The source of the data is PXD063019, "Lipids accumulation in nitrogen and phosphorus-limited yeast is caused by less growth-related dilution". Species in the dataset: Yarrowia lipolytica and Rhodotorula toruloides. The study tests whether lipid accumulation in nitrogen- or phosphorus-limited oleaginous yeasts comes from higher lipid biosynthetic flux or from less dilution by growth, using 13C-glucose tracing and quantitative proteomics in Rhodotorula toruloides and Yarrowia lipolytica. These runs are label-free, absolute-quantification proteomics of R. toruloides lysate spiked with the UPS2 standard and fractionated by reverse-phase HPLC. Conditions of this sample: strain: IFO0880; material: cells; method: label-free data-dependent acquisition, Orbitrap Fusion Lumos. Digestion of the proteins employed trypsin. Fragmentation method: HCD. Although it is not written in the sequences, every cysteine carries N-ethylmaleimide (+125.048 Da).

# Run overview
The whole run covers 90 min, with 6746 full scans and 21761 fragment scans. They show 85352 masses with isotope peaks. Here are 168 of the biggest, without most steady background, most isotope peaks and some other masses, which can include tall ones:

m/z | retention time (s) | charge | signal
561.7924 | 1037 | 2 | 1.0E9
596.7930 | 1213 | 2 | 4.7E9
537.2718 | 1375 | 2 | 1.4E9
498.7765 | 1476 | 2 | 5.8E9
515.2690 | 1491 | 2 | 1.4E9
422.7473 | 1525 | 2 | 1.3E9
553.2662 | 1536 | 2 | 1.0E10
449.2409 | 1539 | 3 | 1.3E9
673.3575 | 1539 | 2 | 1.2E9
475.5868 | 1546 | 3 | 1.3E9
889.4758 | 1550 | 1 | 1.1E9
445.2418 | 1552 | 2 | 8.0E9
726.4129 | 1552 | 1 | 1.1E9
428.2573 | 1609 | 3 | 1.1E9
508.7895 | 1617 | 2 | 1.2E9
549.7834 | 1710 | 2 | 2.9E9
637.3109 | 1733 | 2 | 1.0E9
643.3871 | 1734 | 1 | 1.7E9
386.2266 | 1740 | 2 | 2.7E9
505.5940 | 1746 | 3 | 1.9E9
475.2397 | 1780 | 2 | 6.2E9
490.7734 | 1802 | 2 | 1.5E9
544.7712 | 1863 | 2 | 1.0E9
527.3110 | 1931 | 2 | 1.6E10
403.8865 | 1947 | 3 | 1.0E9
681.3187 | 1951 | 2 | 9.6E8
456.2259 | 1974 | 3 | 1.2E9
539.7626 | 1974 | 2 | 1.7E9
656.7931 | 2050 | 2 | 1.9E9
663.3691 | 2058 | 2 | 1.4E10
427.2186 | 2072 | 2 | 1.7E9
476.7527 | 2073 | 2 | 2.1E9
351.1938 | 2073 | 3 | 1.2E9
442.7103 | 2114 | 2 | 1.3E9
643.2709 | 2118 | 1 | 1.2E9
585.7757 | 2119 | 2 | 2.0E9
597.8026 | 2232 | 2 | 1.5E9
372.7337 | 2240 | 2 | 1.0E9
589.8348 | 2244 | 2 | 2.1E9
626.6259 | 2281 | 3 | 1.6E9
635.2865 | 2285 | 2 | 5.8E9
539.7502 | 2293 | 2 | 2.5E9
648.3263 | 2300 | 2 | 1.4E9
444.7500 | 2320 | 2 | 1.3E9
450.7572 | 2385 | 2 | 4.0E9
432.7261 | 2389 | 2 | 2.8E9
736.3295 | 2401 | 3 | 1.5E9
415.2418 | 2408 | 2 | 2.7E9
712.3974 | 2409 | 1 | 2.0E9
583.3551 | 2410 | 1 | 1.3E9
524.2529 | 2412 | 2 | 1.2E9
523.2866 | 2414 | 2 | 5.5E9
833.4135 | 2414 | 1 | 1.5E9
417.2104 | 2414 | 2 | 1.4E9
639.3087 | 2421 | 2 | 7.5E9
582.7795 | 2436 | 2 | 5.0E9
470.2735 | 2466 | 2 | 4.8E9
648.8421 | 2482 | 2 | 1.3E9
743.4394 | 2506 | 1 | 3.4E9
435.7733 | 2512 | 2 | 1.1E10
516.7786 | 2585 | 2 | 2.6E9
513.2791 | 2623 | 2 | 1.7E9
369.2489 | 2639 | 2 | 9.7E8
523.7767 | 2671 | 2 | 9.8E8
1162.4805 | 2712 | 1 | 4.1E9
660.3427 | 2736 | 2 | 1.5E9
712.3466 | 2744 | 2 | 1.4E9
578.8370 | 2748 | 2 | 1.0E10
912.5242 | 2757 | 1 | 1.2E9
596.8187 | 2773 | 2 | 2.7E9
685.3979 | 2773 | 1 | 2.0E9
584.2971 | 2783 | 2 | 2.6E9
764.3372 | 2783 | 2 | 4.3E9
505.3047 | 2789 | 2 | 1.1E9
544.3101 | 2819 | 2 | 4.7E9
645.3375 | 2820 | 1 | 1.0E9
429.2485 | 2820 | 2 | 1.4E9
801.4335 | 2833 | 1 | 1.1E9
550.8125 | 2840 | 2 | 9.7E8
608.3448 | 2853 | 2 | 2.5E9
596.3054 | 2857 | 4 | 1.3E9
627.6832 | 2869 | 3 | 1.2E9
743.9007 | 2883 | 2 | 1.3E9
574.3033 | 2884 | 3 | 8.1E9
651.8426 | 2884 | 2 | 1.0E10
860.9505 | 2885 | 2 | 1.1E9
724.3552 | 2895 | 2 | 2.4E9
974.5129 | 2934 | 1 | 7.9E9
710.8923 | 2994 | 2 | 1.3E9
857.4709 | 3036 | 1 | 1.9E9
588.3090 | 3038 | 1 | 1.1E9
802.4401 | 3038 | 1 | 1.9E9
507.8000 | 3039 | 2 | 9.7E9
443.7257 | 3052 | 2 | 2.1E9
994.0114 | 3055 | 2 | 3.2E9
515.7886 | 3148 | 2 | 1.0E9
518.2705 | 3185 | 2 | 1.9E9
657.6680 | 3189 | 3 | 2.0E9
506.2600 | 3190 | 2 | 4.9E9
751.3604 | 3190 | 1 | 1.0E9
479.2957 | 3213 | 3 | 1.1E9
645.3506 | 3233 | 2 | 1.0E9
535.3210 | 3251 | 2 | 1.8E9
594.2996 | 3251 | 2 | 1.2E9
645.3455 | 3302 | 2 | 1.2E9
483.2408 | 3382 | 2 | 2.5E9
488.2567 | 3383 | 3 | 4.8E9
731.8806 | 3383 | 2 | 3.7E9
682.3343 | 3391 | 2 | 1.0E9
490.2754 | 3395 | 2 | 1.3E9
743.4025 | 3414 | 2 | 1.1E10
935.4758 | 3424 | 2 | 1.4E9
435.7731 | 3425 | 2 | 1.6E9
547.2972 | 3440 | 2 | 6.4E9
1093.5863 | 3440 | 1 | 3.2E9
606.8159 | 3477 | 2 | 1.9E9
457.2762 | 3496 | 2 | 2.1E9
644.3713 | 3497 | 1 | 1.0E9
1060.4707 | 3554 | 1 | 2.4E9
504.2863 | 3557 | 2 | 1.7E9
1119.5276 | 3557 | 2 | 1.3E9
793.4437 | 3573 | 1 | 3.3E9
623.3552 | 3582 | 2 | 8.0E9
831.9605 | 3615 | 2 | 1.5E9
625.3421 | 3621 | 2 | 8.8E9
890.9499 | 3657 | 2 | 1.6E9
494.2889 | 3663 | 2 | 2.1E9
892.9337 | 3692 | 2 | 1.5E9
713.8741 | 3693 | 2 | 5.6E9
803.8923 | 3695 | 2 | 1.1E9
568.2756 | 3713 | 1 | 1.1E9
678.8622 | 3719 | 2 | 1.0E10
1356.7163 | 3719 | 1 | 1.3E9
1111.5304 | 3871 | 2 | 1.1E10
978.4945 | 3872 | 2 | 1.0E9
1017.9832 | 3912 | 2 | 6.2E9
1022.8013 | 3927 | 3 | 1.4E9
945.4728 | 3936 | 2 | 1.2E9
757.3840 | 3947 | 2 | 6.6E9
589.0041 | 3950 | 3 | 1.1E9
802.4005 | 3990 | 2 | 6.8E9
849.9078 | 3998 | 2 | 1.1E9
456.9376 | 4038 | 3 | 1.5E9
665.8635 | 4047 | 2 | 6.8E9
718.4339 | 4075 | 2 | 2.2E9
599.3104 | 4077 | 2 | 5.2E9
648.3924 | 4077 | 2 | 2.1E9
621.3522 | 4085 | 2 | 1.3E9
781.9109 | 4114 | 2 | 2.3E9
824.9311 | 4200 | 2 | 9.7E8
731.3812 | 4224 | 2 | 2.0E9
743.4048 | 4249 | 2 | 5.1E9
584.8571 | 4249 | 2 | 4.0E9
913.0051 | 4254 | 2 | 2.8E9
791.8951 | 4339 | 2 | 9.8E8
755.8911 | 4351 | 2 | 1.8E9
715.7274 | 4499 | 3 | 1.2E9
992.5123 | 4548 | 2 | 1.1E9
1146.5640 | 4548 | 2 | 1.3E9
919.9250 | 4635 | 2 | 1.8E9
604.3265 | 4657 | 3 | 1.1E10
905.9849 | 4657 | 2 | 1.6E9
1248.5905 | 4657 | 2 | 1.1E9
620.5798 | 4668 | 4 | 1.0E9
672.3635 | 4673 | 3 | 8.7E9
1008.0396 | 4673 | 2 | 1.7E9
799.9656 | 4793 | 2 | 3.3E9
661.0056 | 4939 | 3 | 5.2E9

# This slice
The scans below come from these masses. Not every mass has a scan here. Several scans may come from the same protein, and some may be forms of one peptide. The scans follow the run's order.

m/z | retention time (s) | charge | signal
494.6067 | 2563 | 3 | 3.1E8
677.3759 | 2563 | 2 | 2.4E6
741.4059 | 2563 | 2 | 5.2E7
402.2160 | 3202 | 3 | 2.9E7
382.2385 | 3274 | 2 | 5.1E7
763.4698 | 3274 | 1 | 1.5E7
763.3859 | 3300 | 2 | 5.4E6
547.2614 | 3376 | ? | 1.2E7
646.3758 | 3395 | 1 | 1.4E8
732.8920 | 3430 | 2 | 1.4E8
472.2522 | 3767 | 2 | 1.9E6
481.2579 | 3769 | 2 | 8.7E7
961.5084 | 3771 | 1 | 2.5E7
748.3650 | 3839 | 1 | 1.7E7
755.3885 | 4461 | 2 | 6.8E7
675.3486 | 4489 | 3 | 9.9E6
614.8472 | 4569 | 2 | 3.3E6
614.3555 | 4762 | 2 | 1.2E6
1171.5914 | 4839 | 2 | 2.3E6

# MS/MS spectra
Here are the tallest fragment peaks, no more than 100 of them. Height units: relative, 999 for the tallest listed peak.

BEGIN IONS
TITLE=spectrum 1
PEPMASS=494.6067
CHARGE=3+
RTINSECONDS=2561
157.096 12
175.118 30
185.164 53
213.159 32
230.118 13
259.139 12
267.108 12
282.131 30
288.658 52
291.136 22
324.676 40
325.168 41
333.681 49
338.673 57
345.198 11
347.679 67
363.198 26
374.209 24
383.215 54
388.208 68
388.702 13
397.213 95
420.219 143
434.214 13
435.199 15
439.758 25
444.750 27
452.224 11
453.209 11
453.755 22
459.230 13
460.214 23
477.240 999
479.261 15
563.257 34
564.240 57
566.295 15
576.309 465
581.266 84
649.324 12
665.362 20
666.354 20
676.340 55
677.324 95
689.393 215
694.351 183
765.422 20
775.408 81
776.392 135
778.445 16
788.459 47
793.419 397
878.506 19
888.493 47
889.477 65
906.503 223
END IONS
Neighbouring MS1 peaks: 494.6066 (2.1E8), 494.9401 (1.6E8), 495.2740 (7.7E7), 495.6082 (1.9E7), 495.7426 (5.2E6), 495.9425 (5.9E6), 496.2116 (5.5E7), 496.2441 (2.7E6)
Potential peptides:
#1 QSVHEIVLVGGSTR, 0.99
Protein: Heat shock protein 70 family (AAT19DRAFT_9983, A0A2T0A1H5)
Labelled peaks: y5 = 477.240, y6 = 576.309, b7 = 793.419, b8 = 906.503, y7 = 689.393, b6 = 694.351, y4 = 420.219, b7-NH3 = 776.392, b7++ = 397.213, b6-NH3 = 677.324, b5 = 581.266, b7-H2O = 775.408, b7-H2O++ = 388.208, b6++ = 347.679, b8-NH3 = 889.477, b6-H2O++ = 338.673, b5-NH3 = 564.240, b6-H2O = 676.340, int IV-CO = 185.164, y6++ = 288.658, y8 = 788.459, b8-H2O = 888.493, b5-H2O = 563.257, int IV = 213.159, y1 = 175.118, b5-H2O++ = 282.131, b8-H2O++ = 444.750, y3 = 363.198, y5-NH3 = 460.214, b8++ = 453.755, b5++ = 291.136, a6 = 666.354, a7 = 765.422, a8 = 878.506, int VHEI = 479.261, b4-NH3 = 435.199, b4-H2O = 434.214, y5-H2O = 459.230, b7-NH3++ = 388.702, y5-H2O++ = 230.118, int HE = 267.108, int VG = 157.096, y2-NH3 = 259.139, y7++ = 345.198, int SVHE = 453.209, b4 = 452.224

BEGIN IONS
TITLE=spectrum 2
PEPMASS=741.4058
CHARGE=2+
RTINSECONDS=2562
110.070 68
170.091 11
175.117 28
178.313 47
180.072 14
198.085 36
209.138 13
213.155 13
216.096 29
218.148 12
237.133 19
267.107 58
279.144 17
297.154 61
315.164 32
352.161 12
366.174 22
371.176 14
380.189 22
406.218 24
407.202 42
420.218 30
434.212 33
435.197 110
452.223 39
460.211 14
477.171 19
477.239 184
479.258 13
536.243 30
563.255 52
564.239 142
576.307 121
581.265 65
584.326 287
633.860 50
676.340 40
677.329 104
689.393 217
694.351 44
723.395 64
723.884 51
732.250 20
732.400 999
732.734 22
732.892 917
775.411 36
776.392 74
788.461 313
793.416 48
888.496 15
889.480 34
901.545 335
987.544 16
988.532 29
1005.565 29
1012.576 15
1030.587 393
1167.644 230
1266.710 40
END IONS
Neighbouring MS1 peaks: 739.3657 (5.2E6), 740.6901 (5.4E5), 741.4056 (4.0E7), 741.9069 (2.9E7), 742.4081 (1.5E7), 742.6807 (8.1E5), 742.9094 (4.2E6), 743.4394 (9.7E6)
Same neutral mass as scan 1, in a different charge state and at about the same time. Shared peaks include that scan's b6, b7, y1, y4, y5, y6, y7 and y8.
Potential peptides:
#1 QSVHEIVLVGGSTR, 0.99
Protein: Heat shock protein 70 family (AAT19DRAFT_9983, A0A2T0A1H5)
Labelled peaks: prec-H2O++ = 732.400, prec-NH3++ = 732.892, y10 = 1030.587, y9 = 901.545, y8 = 788.461, y11++ = 584.326, y11 = 1167.644, y7 = 689.393, y5 = 477.239, b5-NH3 = 564.239, y6 = 576.307, b4-NH3 = 435.197, b6-NH3 = 677.329, b7-NH3 = 776.392, imm. H = 110.070, b5 = 581.265, b3-H2O = 297.154, int HE = 267.107, b5-H2O = 563.255, y12++ = 633.860, b7 = 793.416, b6 = 694.351, y12 = 1266.710, b6-H2O = 676.340, b4 = 452.223, b2-H2O = 198.085, b7-H2O = 775.411, b8-NH3 = 889.480, b4-H2O = 434.212, b3 = 315.164, y4 = 420.218, b2 = 216.096, b9 = 1005.565, b9-NH3 = 988.532, y1 = 175.117, int VHE = 366.174, int HEI = 380.189, int VH = 237.133, b8-H2O = 888.496, y10-H2O = 1012.576, y5-NH3 = 460.211, int VHEI = 479.258, int VH-CO = 209.138

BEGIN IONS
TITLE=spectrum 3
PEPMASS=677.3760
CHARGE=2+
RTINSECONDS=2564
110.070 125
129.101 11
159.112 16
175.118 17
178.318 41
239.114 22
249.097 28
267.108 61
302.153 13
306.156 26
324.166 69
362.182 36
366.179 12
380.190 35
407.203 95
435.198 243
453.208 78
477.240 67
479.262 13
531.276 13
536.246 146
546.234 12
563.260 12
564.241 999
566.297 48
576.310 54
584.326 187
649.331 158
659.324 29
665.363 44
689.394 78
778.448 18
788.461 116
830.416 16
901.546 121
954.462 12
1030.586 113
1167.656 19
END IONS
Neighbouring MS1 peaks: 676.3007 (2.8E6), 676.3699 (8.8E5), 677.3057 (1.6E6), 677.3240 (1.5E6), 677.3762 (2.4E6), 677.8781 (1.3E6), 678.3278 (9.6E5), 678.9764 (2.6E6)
Compared with scan 2, the neutral mass is about 128.06 Da lighter. The two peak together, so the shorter may have broken off the longer in the ion source. Shared peaks include that scan's y5, y6, y7, y8, y9, y10, y11 and y11++. Moved by the same mass: scan 2's b4 to 324.166 (b3 here), b5 to 453.208 (b4 here), b6 to 566.297 (b5 here), b7 to 665.363 (b6 here).
Potential peptides:
#1 SVHEIVLVGGSTR, 0.99
Protein: Heat shock protein 70 family (AAT19DRAFT_9983, A0A2T0A1H5)
Labelled peaks: b4-H2O = 435.198, y11++ = 584.326, imm. H = 110.070, y9 = 901.546, y8 = 788.461, y10 = 1030.586, b4 = 453.208, y7 = 689.394, b3 = 324.166, y5 = 477.240, int HE = 267.108, y6 = 576.310, b5 = 566.297, b6 = 665.363, int HEI-H2O = 362.182, int HEI = 380.190, int HE-H2O = 249.097, b3-H2O = 306.156, int HE-CO = 239.114, y11 = 1167.656, b7 = 778.448, y1 = 175.118, a2 = 159.112, int VHEI = 479.262, int VHE = 366.179

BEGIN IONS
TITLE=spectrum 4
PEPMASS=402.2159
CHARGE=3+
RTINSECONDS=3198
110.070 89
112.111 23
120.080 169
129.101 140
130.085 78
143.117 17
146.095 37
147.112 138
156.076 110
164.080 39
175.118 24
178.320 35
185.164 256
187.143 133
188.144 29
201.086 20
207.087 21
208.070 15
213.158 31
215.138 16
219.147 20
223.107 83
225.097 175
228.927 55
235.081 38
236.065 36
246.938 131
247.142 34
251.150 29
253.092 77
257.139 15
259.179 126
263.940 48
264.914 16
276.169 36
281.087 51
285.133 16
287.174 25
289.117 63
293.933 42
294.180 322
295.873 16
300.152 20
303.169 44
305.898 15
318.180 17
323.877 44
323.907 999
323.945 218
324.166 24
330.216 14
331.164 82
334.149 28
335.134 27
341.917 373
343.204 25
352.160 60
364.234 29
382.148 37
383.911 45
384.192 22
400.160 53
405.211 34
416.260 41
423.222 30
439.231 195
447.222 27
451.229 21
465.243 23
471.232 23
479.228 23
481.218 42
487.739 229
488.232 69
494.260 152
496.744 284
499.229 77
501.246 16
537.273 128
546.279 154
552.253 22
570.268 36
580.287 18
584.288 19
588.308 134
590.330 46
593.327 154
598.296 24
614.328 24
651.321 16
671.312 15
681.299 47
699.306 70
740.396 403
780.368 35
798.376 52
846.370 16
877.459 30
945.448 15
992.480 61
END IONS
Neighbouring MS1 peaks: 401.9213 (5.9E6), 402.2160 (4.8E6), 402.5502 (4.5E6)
Potential peptides:
#1 LVN(+0.98)HFVAEFK, 0.99
Protein: Heat shock protein 70 family (AAT19DRAFT_9983, A0A2T0A1H5)
Labelled peaks: y6 = 740.396, y2 = 294.180, y8++ = 496.744, a2 = 185.164, y8-H2O++ = 487.739, y7++ = 439.231, imm. F = 120.080, y9++ = 546.279, y5 = 593.327, y4 = 494.260, y1-H2O = 129.101, y1 = 147.112, y9-H2O++ = 537.273, imm. H = 110.070, y1-NH3 = 130.085, int VN(+0.98)HF = 499.229, y8-NH3++ = 488.232, y8 = 992.480, int VN(+0.98)H = 352.160, int N(+0.98)HF = 400.160, y2-H2O = 276.169, y3-H2O = 405.211, b2 = 213.158, y7 = 877.459, y3 = 423.222, int FVAE = 447.222, b4 = 465.243, int VAE = 300.152, int FVA = 318.180

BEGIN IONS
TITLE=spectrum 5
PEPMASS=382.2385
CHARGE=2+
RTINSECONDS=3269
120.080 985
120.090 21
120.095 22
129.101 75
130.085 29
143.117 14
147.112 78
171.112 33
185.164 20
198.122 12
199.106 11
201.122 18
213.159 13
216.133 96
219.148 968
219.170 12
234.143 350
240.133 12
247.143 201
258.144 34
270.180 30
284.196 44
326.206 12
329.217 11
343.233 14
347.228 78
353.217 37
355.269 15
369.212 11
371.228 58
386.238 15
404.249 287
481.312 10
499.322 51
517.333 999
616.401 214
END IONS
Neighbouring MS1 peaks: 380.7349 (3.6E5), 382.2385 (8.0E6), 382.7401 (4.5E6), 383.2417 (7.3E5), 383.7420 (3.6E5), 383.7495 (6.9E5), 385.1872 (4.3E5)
Potential peptides:
#1 FVLGLSK, 0.99
Protein: GTP cyclohydrolase 1 (RHTO0S_05e09054g, A0A061AUS6)
Labelled peaks: y5 = 517.333, imm. F = 120.080, a2 = 219.148, y2 = 234.143, y4 = 404.249, y6 = 616.401, b2 = 247.143, y2-H2O = 216.133, y3 = 347.228, y1 = 147.112, y1-H2O = 129.101, int LGLS = 371.228, y5-H2O = 499.322, int LGL = 284.196, int GLS = 258.144, int LG = 171.112, int VLG = 270.180, y1-NH3 = 130.085, int VL-CO = 185.164, int LS = 201.122, y4-H2O = 386.238, int LG-CO = 143.117, int VL = 213.159, int GLS-H2O = 240.133, y3-H2O = 329.217

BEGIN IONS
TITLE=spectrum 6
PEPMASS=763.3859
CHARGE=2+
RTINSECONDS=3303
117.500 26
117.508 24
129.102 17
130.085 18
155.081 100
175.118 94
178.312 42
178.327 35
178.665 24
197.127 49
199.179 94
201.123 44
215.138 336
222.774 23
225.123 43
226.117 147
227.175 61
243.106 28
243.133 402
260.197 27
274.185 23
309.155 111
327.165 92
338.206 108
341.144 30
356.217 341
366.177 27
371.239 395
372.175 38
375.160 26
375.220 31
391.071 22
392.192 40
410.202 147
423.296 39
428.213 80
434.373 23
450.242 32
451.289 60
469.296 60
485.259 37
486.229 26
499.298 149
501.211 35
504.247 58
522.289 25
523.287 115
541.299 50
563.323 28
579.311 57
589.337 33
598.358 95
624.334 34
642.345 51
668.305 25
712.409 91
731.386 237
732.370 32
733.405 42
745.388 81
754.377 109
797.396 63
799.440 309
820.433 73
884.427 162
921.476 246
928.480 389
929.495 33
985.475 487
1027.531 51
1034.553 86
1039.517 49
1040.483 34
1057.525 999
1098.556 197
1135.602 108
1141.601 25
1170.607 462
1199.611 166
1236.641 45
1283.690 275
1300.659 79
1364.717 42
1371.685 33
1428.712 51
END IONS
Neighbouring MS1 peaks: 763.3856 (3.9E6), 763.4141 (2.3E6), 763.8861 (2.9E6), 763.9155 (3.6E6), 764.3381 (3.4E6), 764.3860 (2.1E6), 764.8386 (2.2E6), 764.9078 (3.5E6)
Potential peptides:
#1 PGATTITSSM(+15.99)LGAFR, 0.99
Protein: GTP cyclohydrolase 1 (RHTO0S_05e09054g, A0A061AUS6)
Labelled peaks: y9 = 985.475, y9-CH4SO = 921.476, prec-CH4SO++ = 731.386, y10 = 1098.556, y11 = 1199.611, y8 = 884.427, b5-H2O = 410.202, b3 = 226.117, b6-H2O = 523.287, b4-H2O = 309.155, prec-H2O++ = 754.377, y11-CH4SO = 1135.602, b2 = 155.081, y1 = 175.118, b4 = 327.165, b5 = 428.213, y12 = 1300.659, y8-CH4SO = 820.433, y7 = 797.396, y14 = 1428.712, b7 = 642.345, b6 = 541.299, y14-CH4SO = 1364.717, b7-H2O = 624.334, y13 = 1371.685, y4 = 450.242, y5 = 563.323

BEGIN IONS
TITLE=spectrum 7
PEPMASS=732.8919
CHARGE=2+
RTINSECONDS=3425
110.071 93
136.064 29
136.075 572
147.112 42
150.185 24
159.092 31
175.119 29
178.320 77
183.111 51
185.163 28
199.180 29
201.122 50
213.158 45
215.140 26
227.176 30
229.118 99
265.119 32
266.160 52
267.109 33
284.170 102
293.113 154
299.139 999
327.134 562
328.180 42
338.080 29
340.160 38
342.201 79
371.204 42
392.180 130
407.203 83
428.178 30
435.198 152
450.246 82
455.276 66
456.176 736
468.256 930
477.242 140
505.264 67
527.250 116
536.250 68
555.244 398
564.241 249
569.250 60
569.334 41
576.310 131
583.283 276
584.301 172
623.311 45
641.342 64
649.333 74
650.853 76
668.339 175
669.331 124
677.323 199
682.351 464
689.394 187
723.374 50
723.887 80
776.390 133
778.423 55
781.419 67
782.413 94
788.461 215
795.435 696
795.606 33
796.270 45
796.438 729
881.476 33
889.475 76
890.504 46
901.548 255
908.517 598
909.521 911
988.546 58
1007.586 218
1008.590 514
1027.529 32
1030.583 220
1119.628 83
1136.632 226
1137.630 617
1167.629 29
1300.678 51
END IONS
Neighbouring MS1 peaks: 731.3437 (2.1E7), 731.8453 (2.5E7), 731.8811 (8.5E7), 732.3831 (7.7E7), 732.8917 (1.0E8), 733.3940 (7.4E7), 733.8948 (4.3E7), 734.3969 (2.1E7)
Relative to scan 2, this peptide measures about 17.03 Da lighter. Recurring here: that scan's y1, y5, y6, y7, y8, y9 and y10. Moved by the same mass: scan 2's b4 to 435.198, b5 to 564.241, b6 to 677.323, b7 to 776.390, b9 to 988.546.
Potential peptides:
#1 (-17.03)-QSVHEIVLVGGSTR, 0.99
Protein: Heat shock protein 70 family (AAT19DRAFT_9983, A0A2T0A1H5)
Labelled peaks: y9 = 901.548, b5 = 564.241, y10 = 1030.583, y8 = 788.461, b6 = 677.323, y7 = 689.394, b4 = 435.198, y5 = 477.242, b7 = 776.390, y6 = 576.310, imm. H = 110.071, a4 = 407.203, prec-H2O++ = 723.887, b8 = 889.475, a6 = 649.333, a5 = 536.250, b9 = 988.546, y1 = 175.119
Likely interfering peptide: YYEVILVDPSHK (2+, m/z 731.88): y1 = 147.112, y2 = 284.170, b2 = 327.134, y3 = 371.204, b3 = 456.176, y4 = 468.256, b4 = 555.244, y5 = 583.283, y6 = 682.351, y7 = 795.435, y8 = 908.517, y9 = 1007.586, y10 = 1136.632

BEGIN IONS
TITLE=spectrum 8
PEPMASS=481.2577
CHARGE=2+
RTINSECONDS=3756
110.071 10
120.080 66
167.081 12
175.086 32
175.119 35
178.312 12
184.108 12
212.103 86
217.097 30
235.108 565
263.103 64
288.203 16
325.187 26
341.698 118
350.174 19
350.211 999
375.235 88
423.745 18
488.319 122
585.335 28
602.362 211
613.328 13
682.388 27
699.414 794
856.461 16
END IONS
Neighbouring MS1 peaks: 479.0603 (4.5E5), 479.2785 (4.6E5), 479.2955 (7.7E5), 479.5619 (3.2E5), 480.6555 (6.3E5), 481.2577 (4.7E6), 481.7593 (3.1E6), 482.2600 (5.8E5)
Potential peptides:
#1 DFPNLSIR, 0.99
Protein: mannose-1-phosphate guanylyltransferase (Rt10032_c13g5028, A0A511KKW9)
Labelled peaks: y6++ = 350.211, y6 = 699.414, a2 = 235.108, y5 = 602.362, y4 = 488.319, y6-NH3++ = 341.698, y3 = 375.235, int PN = 212.103, imm. F = 120.080, b2 = 263.103, y1 = 175.119, y5-NH3 = 585.335, y6-NH3 = 682.388, int PNL = 325.187, y7++ = 423.745, y2 = 288.203, int PN-CO = 184.108

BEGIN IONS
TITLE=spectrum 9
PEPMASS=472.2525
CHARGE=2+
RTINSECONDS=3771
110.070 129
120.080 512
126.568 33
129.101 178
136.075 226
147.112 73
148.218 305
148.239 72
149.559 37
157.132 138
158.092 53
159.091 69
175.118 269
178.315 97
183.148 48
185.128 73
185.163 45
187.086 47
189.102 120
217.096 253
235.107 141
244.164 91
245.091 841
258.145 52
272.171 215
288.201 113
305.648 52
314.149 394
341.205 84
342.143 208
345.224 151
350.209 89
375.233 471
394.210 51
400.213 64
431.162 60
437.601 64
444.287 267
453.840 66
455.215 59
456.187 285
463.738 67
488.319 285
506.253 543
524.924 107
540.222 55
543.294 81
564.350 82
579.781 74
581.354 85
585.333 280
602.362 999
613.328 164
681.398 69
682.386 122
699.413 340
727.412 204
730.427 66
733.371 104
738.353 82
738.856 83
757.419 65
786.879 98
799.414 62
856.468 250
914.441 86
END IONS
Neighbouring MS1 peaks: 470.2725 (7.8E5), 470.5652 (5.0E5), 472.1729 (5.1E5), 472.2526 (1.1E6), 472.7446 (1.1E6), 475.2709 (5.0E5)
Against scan 8, the neutral mass is about 18.01 Da lighter. Shared peaks include scan 8's y1, y2, y3, y4, y5, y6 and y6++. Moved by the same mass: that scan's b2 to 245.091.
Potential peptides:
#1 D(-18.01)FPNLSIR, 0.90
Protein: mannose-1-phosphate guanylyltransferase (Rt10032_c13g5028, A0A511KKW9)
Labelled peaks: y5 = 602.362, b2 = 245.091, imm. F = 120.080, y3 = 375.233, a3 = 314.149, y6 = 699.413, y4 = 488.319, b4 = 456.187, y5-NH3 = 585.333, y1 = 175.118, a2 = 217.096, b3 = 342.143, y6-NH3 = 682.386, y2 = 288.201, y6++ = 350.209, y6-H2O++ = 341.205, y6-H2O = 681.398, prec-NH3++ = 463.738, y1-NH3 = 158.092

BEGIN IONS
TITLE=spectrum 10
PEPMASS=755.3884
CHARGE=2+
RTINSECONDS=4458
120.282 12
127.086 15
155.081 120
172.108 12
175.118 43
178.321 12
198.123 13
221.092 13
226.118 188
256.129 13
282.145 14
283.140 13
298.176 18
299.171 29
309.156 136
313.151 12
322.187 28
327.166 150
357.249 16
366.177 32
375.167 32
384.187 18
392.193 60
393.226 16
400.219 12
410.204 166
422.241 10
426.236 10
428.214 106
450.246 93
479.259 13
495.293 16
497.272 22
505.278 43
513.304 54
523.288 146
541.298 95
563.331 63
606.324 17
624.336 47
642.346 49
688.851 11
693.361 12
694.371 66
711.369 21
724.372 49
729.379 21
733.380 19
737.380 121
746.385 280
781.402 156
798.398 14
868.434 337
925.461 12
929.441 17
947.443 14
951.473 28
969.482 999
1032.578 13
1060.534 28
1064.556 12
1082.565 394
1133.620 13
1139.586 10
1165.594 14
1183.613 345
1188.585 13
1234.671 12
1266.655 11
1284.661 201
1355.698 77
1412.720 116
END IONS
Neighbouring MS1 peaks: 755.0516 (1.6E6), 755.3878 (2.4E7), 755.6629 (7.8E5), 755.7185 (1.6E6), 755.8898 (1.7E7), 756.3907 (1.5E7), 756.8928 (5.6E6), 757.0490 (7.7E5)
Relative to scan 6, this peptide measures about 15.99 Da lighter. Recurring here: scan 6's b3, b4, b5, b6, b7, y1, y4 and y5. Shifted by that mass: scan 6's y7 to 781.402, y8 to 868.434, y9 to 969.482, y10 to 1082.565, y11 to 1183.613.
Potential peptides:
#1 PGATTITSSMLGAFR, 0.99
Protein: GTP cyclohydrolase 1 (RHTO0S_05e09054g, A0A061AUS6)
Labelled peaks: y9 = 969.482, y10 = 1082.565, y11 = 1183.613, y8 = 868.434, prec-H2O++ = 746.385, y12 = 1284.661, b3 = 226.118, b5-H2O = 410.204, y7 = 781.402, b4 = 327.166, b6-H2O = 523.288, b4-H2O = 309.156, b2 = 155.081, y14 = 1412.720, b5 = 428.214, b6 = 541.298, y4 = 450.246, y13 = 1355.698, y6 = 694.371, y5 = 563.331, a6 = 513.304, b7 = 642.346, b7-H2O = 624.336, y1 = 175.118, a4 = 299.171, y9-H2O = 951.473, y2 = 322.187, b11 = 1060.534, b8 = 729.379, b8-H2O = 711.369, b10-H2O = 929.441, y3 = 393.226, a2 = 127.086, b9-H2O = 798.398, y11-H2O = 1165.594, b10 = 947.443, a3 = 198.123, b13 = 1188.585, a5 = 400.219, y10-H2O = 1064.556, y12-H2O = 1266.655

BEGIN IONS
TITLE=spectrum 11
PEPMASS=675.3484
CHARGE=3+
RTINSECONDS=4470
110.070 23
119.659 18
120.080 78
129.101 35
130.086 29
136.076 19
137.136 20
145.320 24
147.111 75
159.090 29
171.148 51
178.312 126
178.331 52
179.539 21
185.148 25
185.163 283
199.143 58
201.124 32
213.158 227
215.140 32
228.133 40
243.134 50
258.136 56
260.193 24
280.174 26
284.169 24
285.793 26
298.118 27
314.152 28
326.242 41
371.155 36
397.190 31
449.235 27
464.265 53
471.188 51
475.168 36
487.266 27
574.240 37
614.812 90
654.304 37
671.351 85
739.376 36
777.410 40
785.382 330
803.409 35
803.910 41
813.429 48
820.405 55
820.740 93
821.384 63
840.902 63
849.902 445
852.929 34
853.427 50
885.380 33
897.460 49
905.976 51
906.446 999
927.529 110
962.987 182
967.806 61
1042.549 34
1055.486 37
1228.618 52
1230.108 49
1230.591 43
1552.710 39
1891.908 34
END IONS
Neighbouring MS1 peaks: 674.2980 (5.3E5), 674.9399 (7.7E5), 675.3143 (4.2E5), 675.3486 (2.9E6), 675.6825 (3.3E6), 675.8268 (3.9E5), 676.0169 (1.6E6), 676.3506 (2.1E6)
Potential peptides:
#1 VLLECIGEDPERDGLIK, 0.99
Protein: GTP cyclohydrolase 1 (RHTO0S_05e09054g, A0A061AUS6)
Labelled peaks: y15++ = 906.446, y14++ = 849.902, y13++ = 785.382, a2 = 185.163, b2 = 213.158, y16++ = 962.987, y8 = 927.529, y11++ = 614.812, y12++ = 671.351, y1 = 147.111, y14-H2O++ = 840.902, y8++ = 464.265, y11 = 1228.618, int LEC = 471.188, int LE = 243.134, b3 = 326.242, y13-NH3 = 1552.710, y1-H2O = 129.101, y9 = 1042.549, int LE-CO = 215.140, y1-NH3 = 130.086, y2 = 260.193

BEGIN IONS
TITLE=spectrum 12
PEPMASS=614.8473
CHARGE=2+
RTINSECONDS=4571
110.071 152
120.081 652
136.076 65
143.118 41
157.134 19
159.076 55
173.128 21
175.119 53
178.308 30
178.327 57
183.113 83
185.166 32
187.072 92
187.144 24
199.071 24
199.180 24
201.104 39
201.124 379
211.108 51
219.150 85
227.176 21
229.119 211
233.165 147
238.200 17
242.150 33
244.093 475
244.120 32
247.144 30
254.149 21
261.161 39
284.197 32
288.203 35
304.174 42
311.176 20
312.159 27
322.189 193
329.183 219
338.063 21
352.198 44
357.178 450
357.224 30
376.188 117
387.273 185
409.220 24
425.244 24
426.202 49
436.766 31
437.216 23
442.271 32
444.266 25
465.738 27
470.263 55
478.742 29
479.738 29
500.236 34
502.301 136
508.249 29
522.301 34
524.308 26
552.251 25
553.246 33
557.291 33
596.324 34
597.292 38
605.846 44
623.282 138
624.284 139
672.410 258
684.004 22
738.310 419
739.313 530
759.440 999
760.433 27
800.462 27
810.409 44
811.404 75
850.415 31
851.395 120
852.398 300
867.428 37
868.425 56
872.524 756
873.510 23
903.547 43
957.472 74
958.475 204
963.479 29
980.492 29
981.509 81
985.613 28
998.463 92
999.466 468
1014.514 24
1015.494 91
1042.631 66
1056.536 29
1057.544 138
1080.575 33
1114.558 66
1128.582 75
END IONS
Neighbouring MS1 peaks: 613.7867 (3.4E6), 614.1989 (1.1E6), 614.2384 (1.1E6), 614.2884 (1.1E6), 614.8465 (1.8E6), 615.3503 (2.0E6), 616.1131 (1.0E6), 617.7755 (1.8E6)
Potential peptides:
#1 DAGLISGLN(+0.98)VLR, 0.99
Protein: Heat shock protein 70 family (AAT19DRAFT_9983, A0A2T0A1H5)
Labelled peaks: y7 = 759.440, y8 = 872.524, b3 = 244.093, b4 = 357.178, y6 = 672.410, a4 = 329.183, y3 = 387.273, y4 = 502.301, b2 = 187.072, y10 = 1042.631, b5 = 470.263, a2 = 159.076, y1 = 175.119, prec-H2O++ = 605.846, y2 = 288.203, b6 = 557.291, int AGL = 242.150, int GLI = 284.197, a5 = 442.271, y8++ = 436.766, y9 = 985.613

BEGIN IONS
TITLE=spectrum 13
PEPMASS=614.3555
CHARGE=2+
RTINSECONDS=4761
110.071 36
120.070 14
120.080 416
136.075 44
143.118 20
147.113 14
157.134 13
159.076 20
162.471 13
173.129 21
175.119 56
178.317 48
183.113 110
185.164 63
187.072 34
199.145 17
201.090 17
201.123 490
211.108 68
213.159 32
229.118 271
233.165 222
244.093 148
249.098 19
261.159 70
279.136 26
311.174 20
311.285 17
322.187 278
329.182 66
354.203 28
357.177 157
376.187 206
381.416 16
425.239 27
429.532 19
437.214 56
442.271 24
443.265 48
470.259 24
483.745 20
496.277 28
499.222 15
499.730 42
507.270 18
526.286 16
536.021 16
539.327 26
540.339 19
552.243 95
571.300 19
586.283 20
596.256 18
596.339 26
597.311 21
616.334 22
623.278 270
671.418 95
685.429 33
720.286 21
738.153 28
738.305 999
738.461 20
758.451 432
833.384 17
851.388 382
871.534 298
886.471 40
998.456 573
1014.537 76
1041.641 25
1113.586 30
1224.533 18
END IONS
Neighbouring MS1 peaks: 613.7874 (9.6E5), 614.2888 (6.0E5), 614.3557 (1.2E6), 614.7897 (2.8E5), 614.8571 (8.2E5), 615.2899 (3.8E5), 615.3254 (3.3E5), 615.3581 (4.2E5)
Against scan 12, the neutral mass is about 0.98 Da lighter. Shared peaks include that scan's b2, b3, b4, b5 and y1. Shifted by that mass: that scan's y6 to 671.418, y7 to 758.451, y8 to 871.534, y10 to 1041.641.
Potential peptides:
#1 DAGLISGLNVLR, 0.99
Protein: Heat shock protein 70 family (AAT19DRAFT_9983, A0A2T0A1H5)
Labelled peaks: y7 = 758.451, y8 = 871.534, b4 = 357.177, b3 = 244.093, y6 = 671.418, a4 = 329.182, y1 = 175.119, b2 = 187.072, y10 = 1041.641, b5 = 470.259, a2 = 159.076
Likely interfering peptide: EVFIDADDFR (2+, m/z 613.79): b2 = 229.118, y2 = 322.187, b3 = 376.187, y3 = 437.214, y4 = 552.243, y5 = 623.278, y6 = 738.305, y7 = 851.388, y8 = 998.456

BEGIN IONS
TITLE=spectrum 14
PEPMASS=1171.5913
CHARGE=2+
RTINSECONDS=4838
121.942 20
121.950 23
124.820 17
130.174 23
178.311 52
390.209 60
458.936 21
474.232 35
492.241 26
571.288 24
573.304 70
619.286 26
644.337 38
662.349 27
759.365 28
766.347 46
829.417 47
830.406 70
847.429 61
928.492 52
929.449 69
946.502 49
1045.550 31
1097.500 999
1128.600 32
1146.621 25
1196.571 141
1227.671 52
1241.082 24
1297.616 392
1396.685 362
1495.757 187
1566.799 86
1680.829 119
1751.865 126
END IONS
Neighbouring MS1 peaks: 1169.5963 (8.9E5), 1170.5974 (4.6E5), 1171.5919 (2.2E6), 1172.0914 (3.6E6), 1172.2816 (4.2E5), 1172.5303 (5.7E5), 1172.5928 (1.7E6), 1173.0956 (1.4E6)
Potential peptides:
#1 YLGGTVANAVVTVPAYFNDSQR, 0.99
Protein: Heat shock protein 70 family (AAT19DRAFT_9983, A0A2T0A1H5)
Labelled peaks: y9 = 1097.500, y11 = 1297.616, y12 = 1396.685, y13 = 1495.757, y10 = 1196.571, y16 = 1751.865, y15 = 1680.829, y14 = 1566.799, b6-H2O = 573.304, b9-NH3 = 830.406, b9 = 847.429, y3 = 390.209, b13-H2O = 1227.671, b10-H2O = 928.492, b10 = 946.502, b9-H2O = 829.417, y6 = 766.347, b7-H2O = 644.337, b5-H2O = 474.232, b12-H2O = 1128.600, b11 = 1045.550, b8-NH3 = 759.365, b7 = 662.349, b5 = 492.241, y5 = 619.286, b12 = 1146.621

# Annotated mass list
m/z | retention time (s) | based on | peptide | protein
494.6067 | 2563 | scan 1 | QSVHEIVLVGGSTR | Heat shock protein 70 family (A0A2T0A1H5)
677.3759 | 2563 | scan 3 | SVHEIVLVGGSTR | Heat shock protein 70 family (A0A2T0A1H5)
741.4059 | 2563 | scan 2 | QSVHEIVLVGGSTR | Heat shock protein 70 family (A0A2T0A1H5)
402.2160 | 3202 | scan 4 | LVN(+0.98)HFVAEFK | Heat shock protein 70 family (A0A2T0A1H5)
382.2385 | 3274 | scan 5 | FVLGLSK | GTP cyclohydrolase 1 (A0A061AUS6)
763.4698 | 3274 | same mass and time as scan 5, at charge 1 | FVLGLSK | GTP cyclohydrolase 1 (A0A061AUS6)
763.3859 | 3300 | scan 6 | PGATTITSSM(+15.99)LGAFR | GTP cyclohydrolase 1 (A0A061AUS6)
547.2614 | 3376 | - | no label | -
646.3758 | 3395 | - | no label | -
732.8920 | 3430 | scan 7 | (-17.03)-QSVHEIVLVGGSTR | Heat shock protein 70 family (A0A2T0A1H5)
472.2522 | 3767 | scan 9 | D(-18.01)FPNLSIR | mannose-1-phosphate guanylyltransferase (A0A511KKW9)
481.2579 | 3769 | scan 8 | DFPNLSIR | mannose-1-phosphate guanylyltransferase (A0A511KKW9)
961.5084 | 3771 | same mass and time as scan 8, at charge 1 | DFPNLSIR | mannose-1-phosphate guanylyltransferase (A0A511KKW9)
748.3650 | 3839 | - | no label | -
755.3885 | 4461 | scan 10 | PGATTITSSMLGAFR | GTP cyclohydrolase 1 (A0A061AUS6)
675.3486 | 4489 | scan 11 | VLLECIGEDPERDGLIK | GTP cyclohydrolase 1 (A0A061AUS6)
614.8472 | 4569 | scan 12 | DAGLISGLN(+0.98)VLR | Heat shock protein 70 family (A0A2T0A1H5)
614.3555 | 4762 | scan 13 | DAGLISGLNVLR | Heat shock protein 70 family (A0A2T0A1H5)
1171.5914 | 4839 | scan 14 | YLGGTVANAVVTVPAYFNDSQR | Heat shock protein 70 family (A0A2T0A1H5)

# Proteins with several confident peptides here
- Scans 1, 2, 3, 4, 7, 12, 13 and 14: 5 peptides of Heat shock protein 70 family (AAT19DRAFT_9983, A0A2T0A1H5). These scans cover residues 133-154, 159-170, 236-245 and 328-341 of its 663 residues.
- Scans 5, 6, 10 and 11: 3 peptides of GTP cyclohydrolase 1 (RHTO0S_05e09054g, A0A061AUS6). These scans cover residues 145-161, 229-235 and 289-303 of its 321 residues.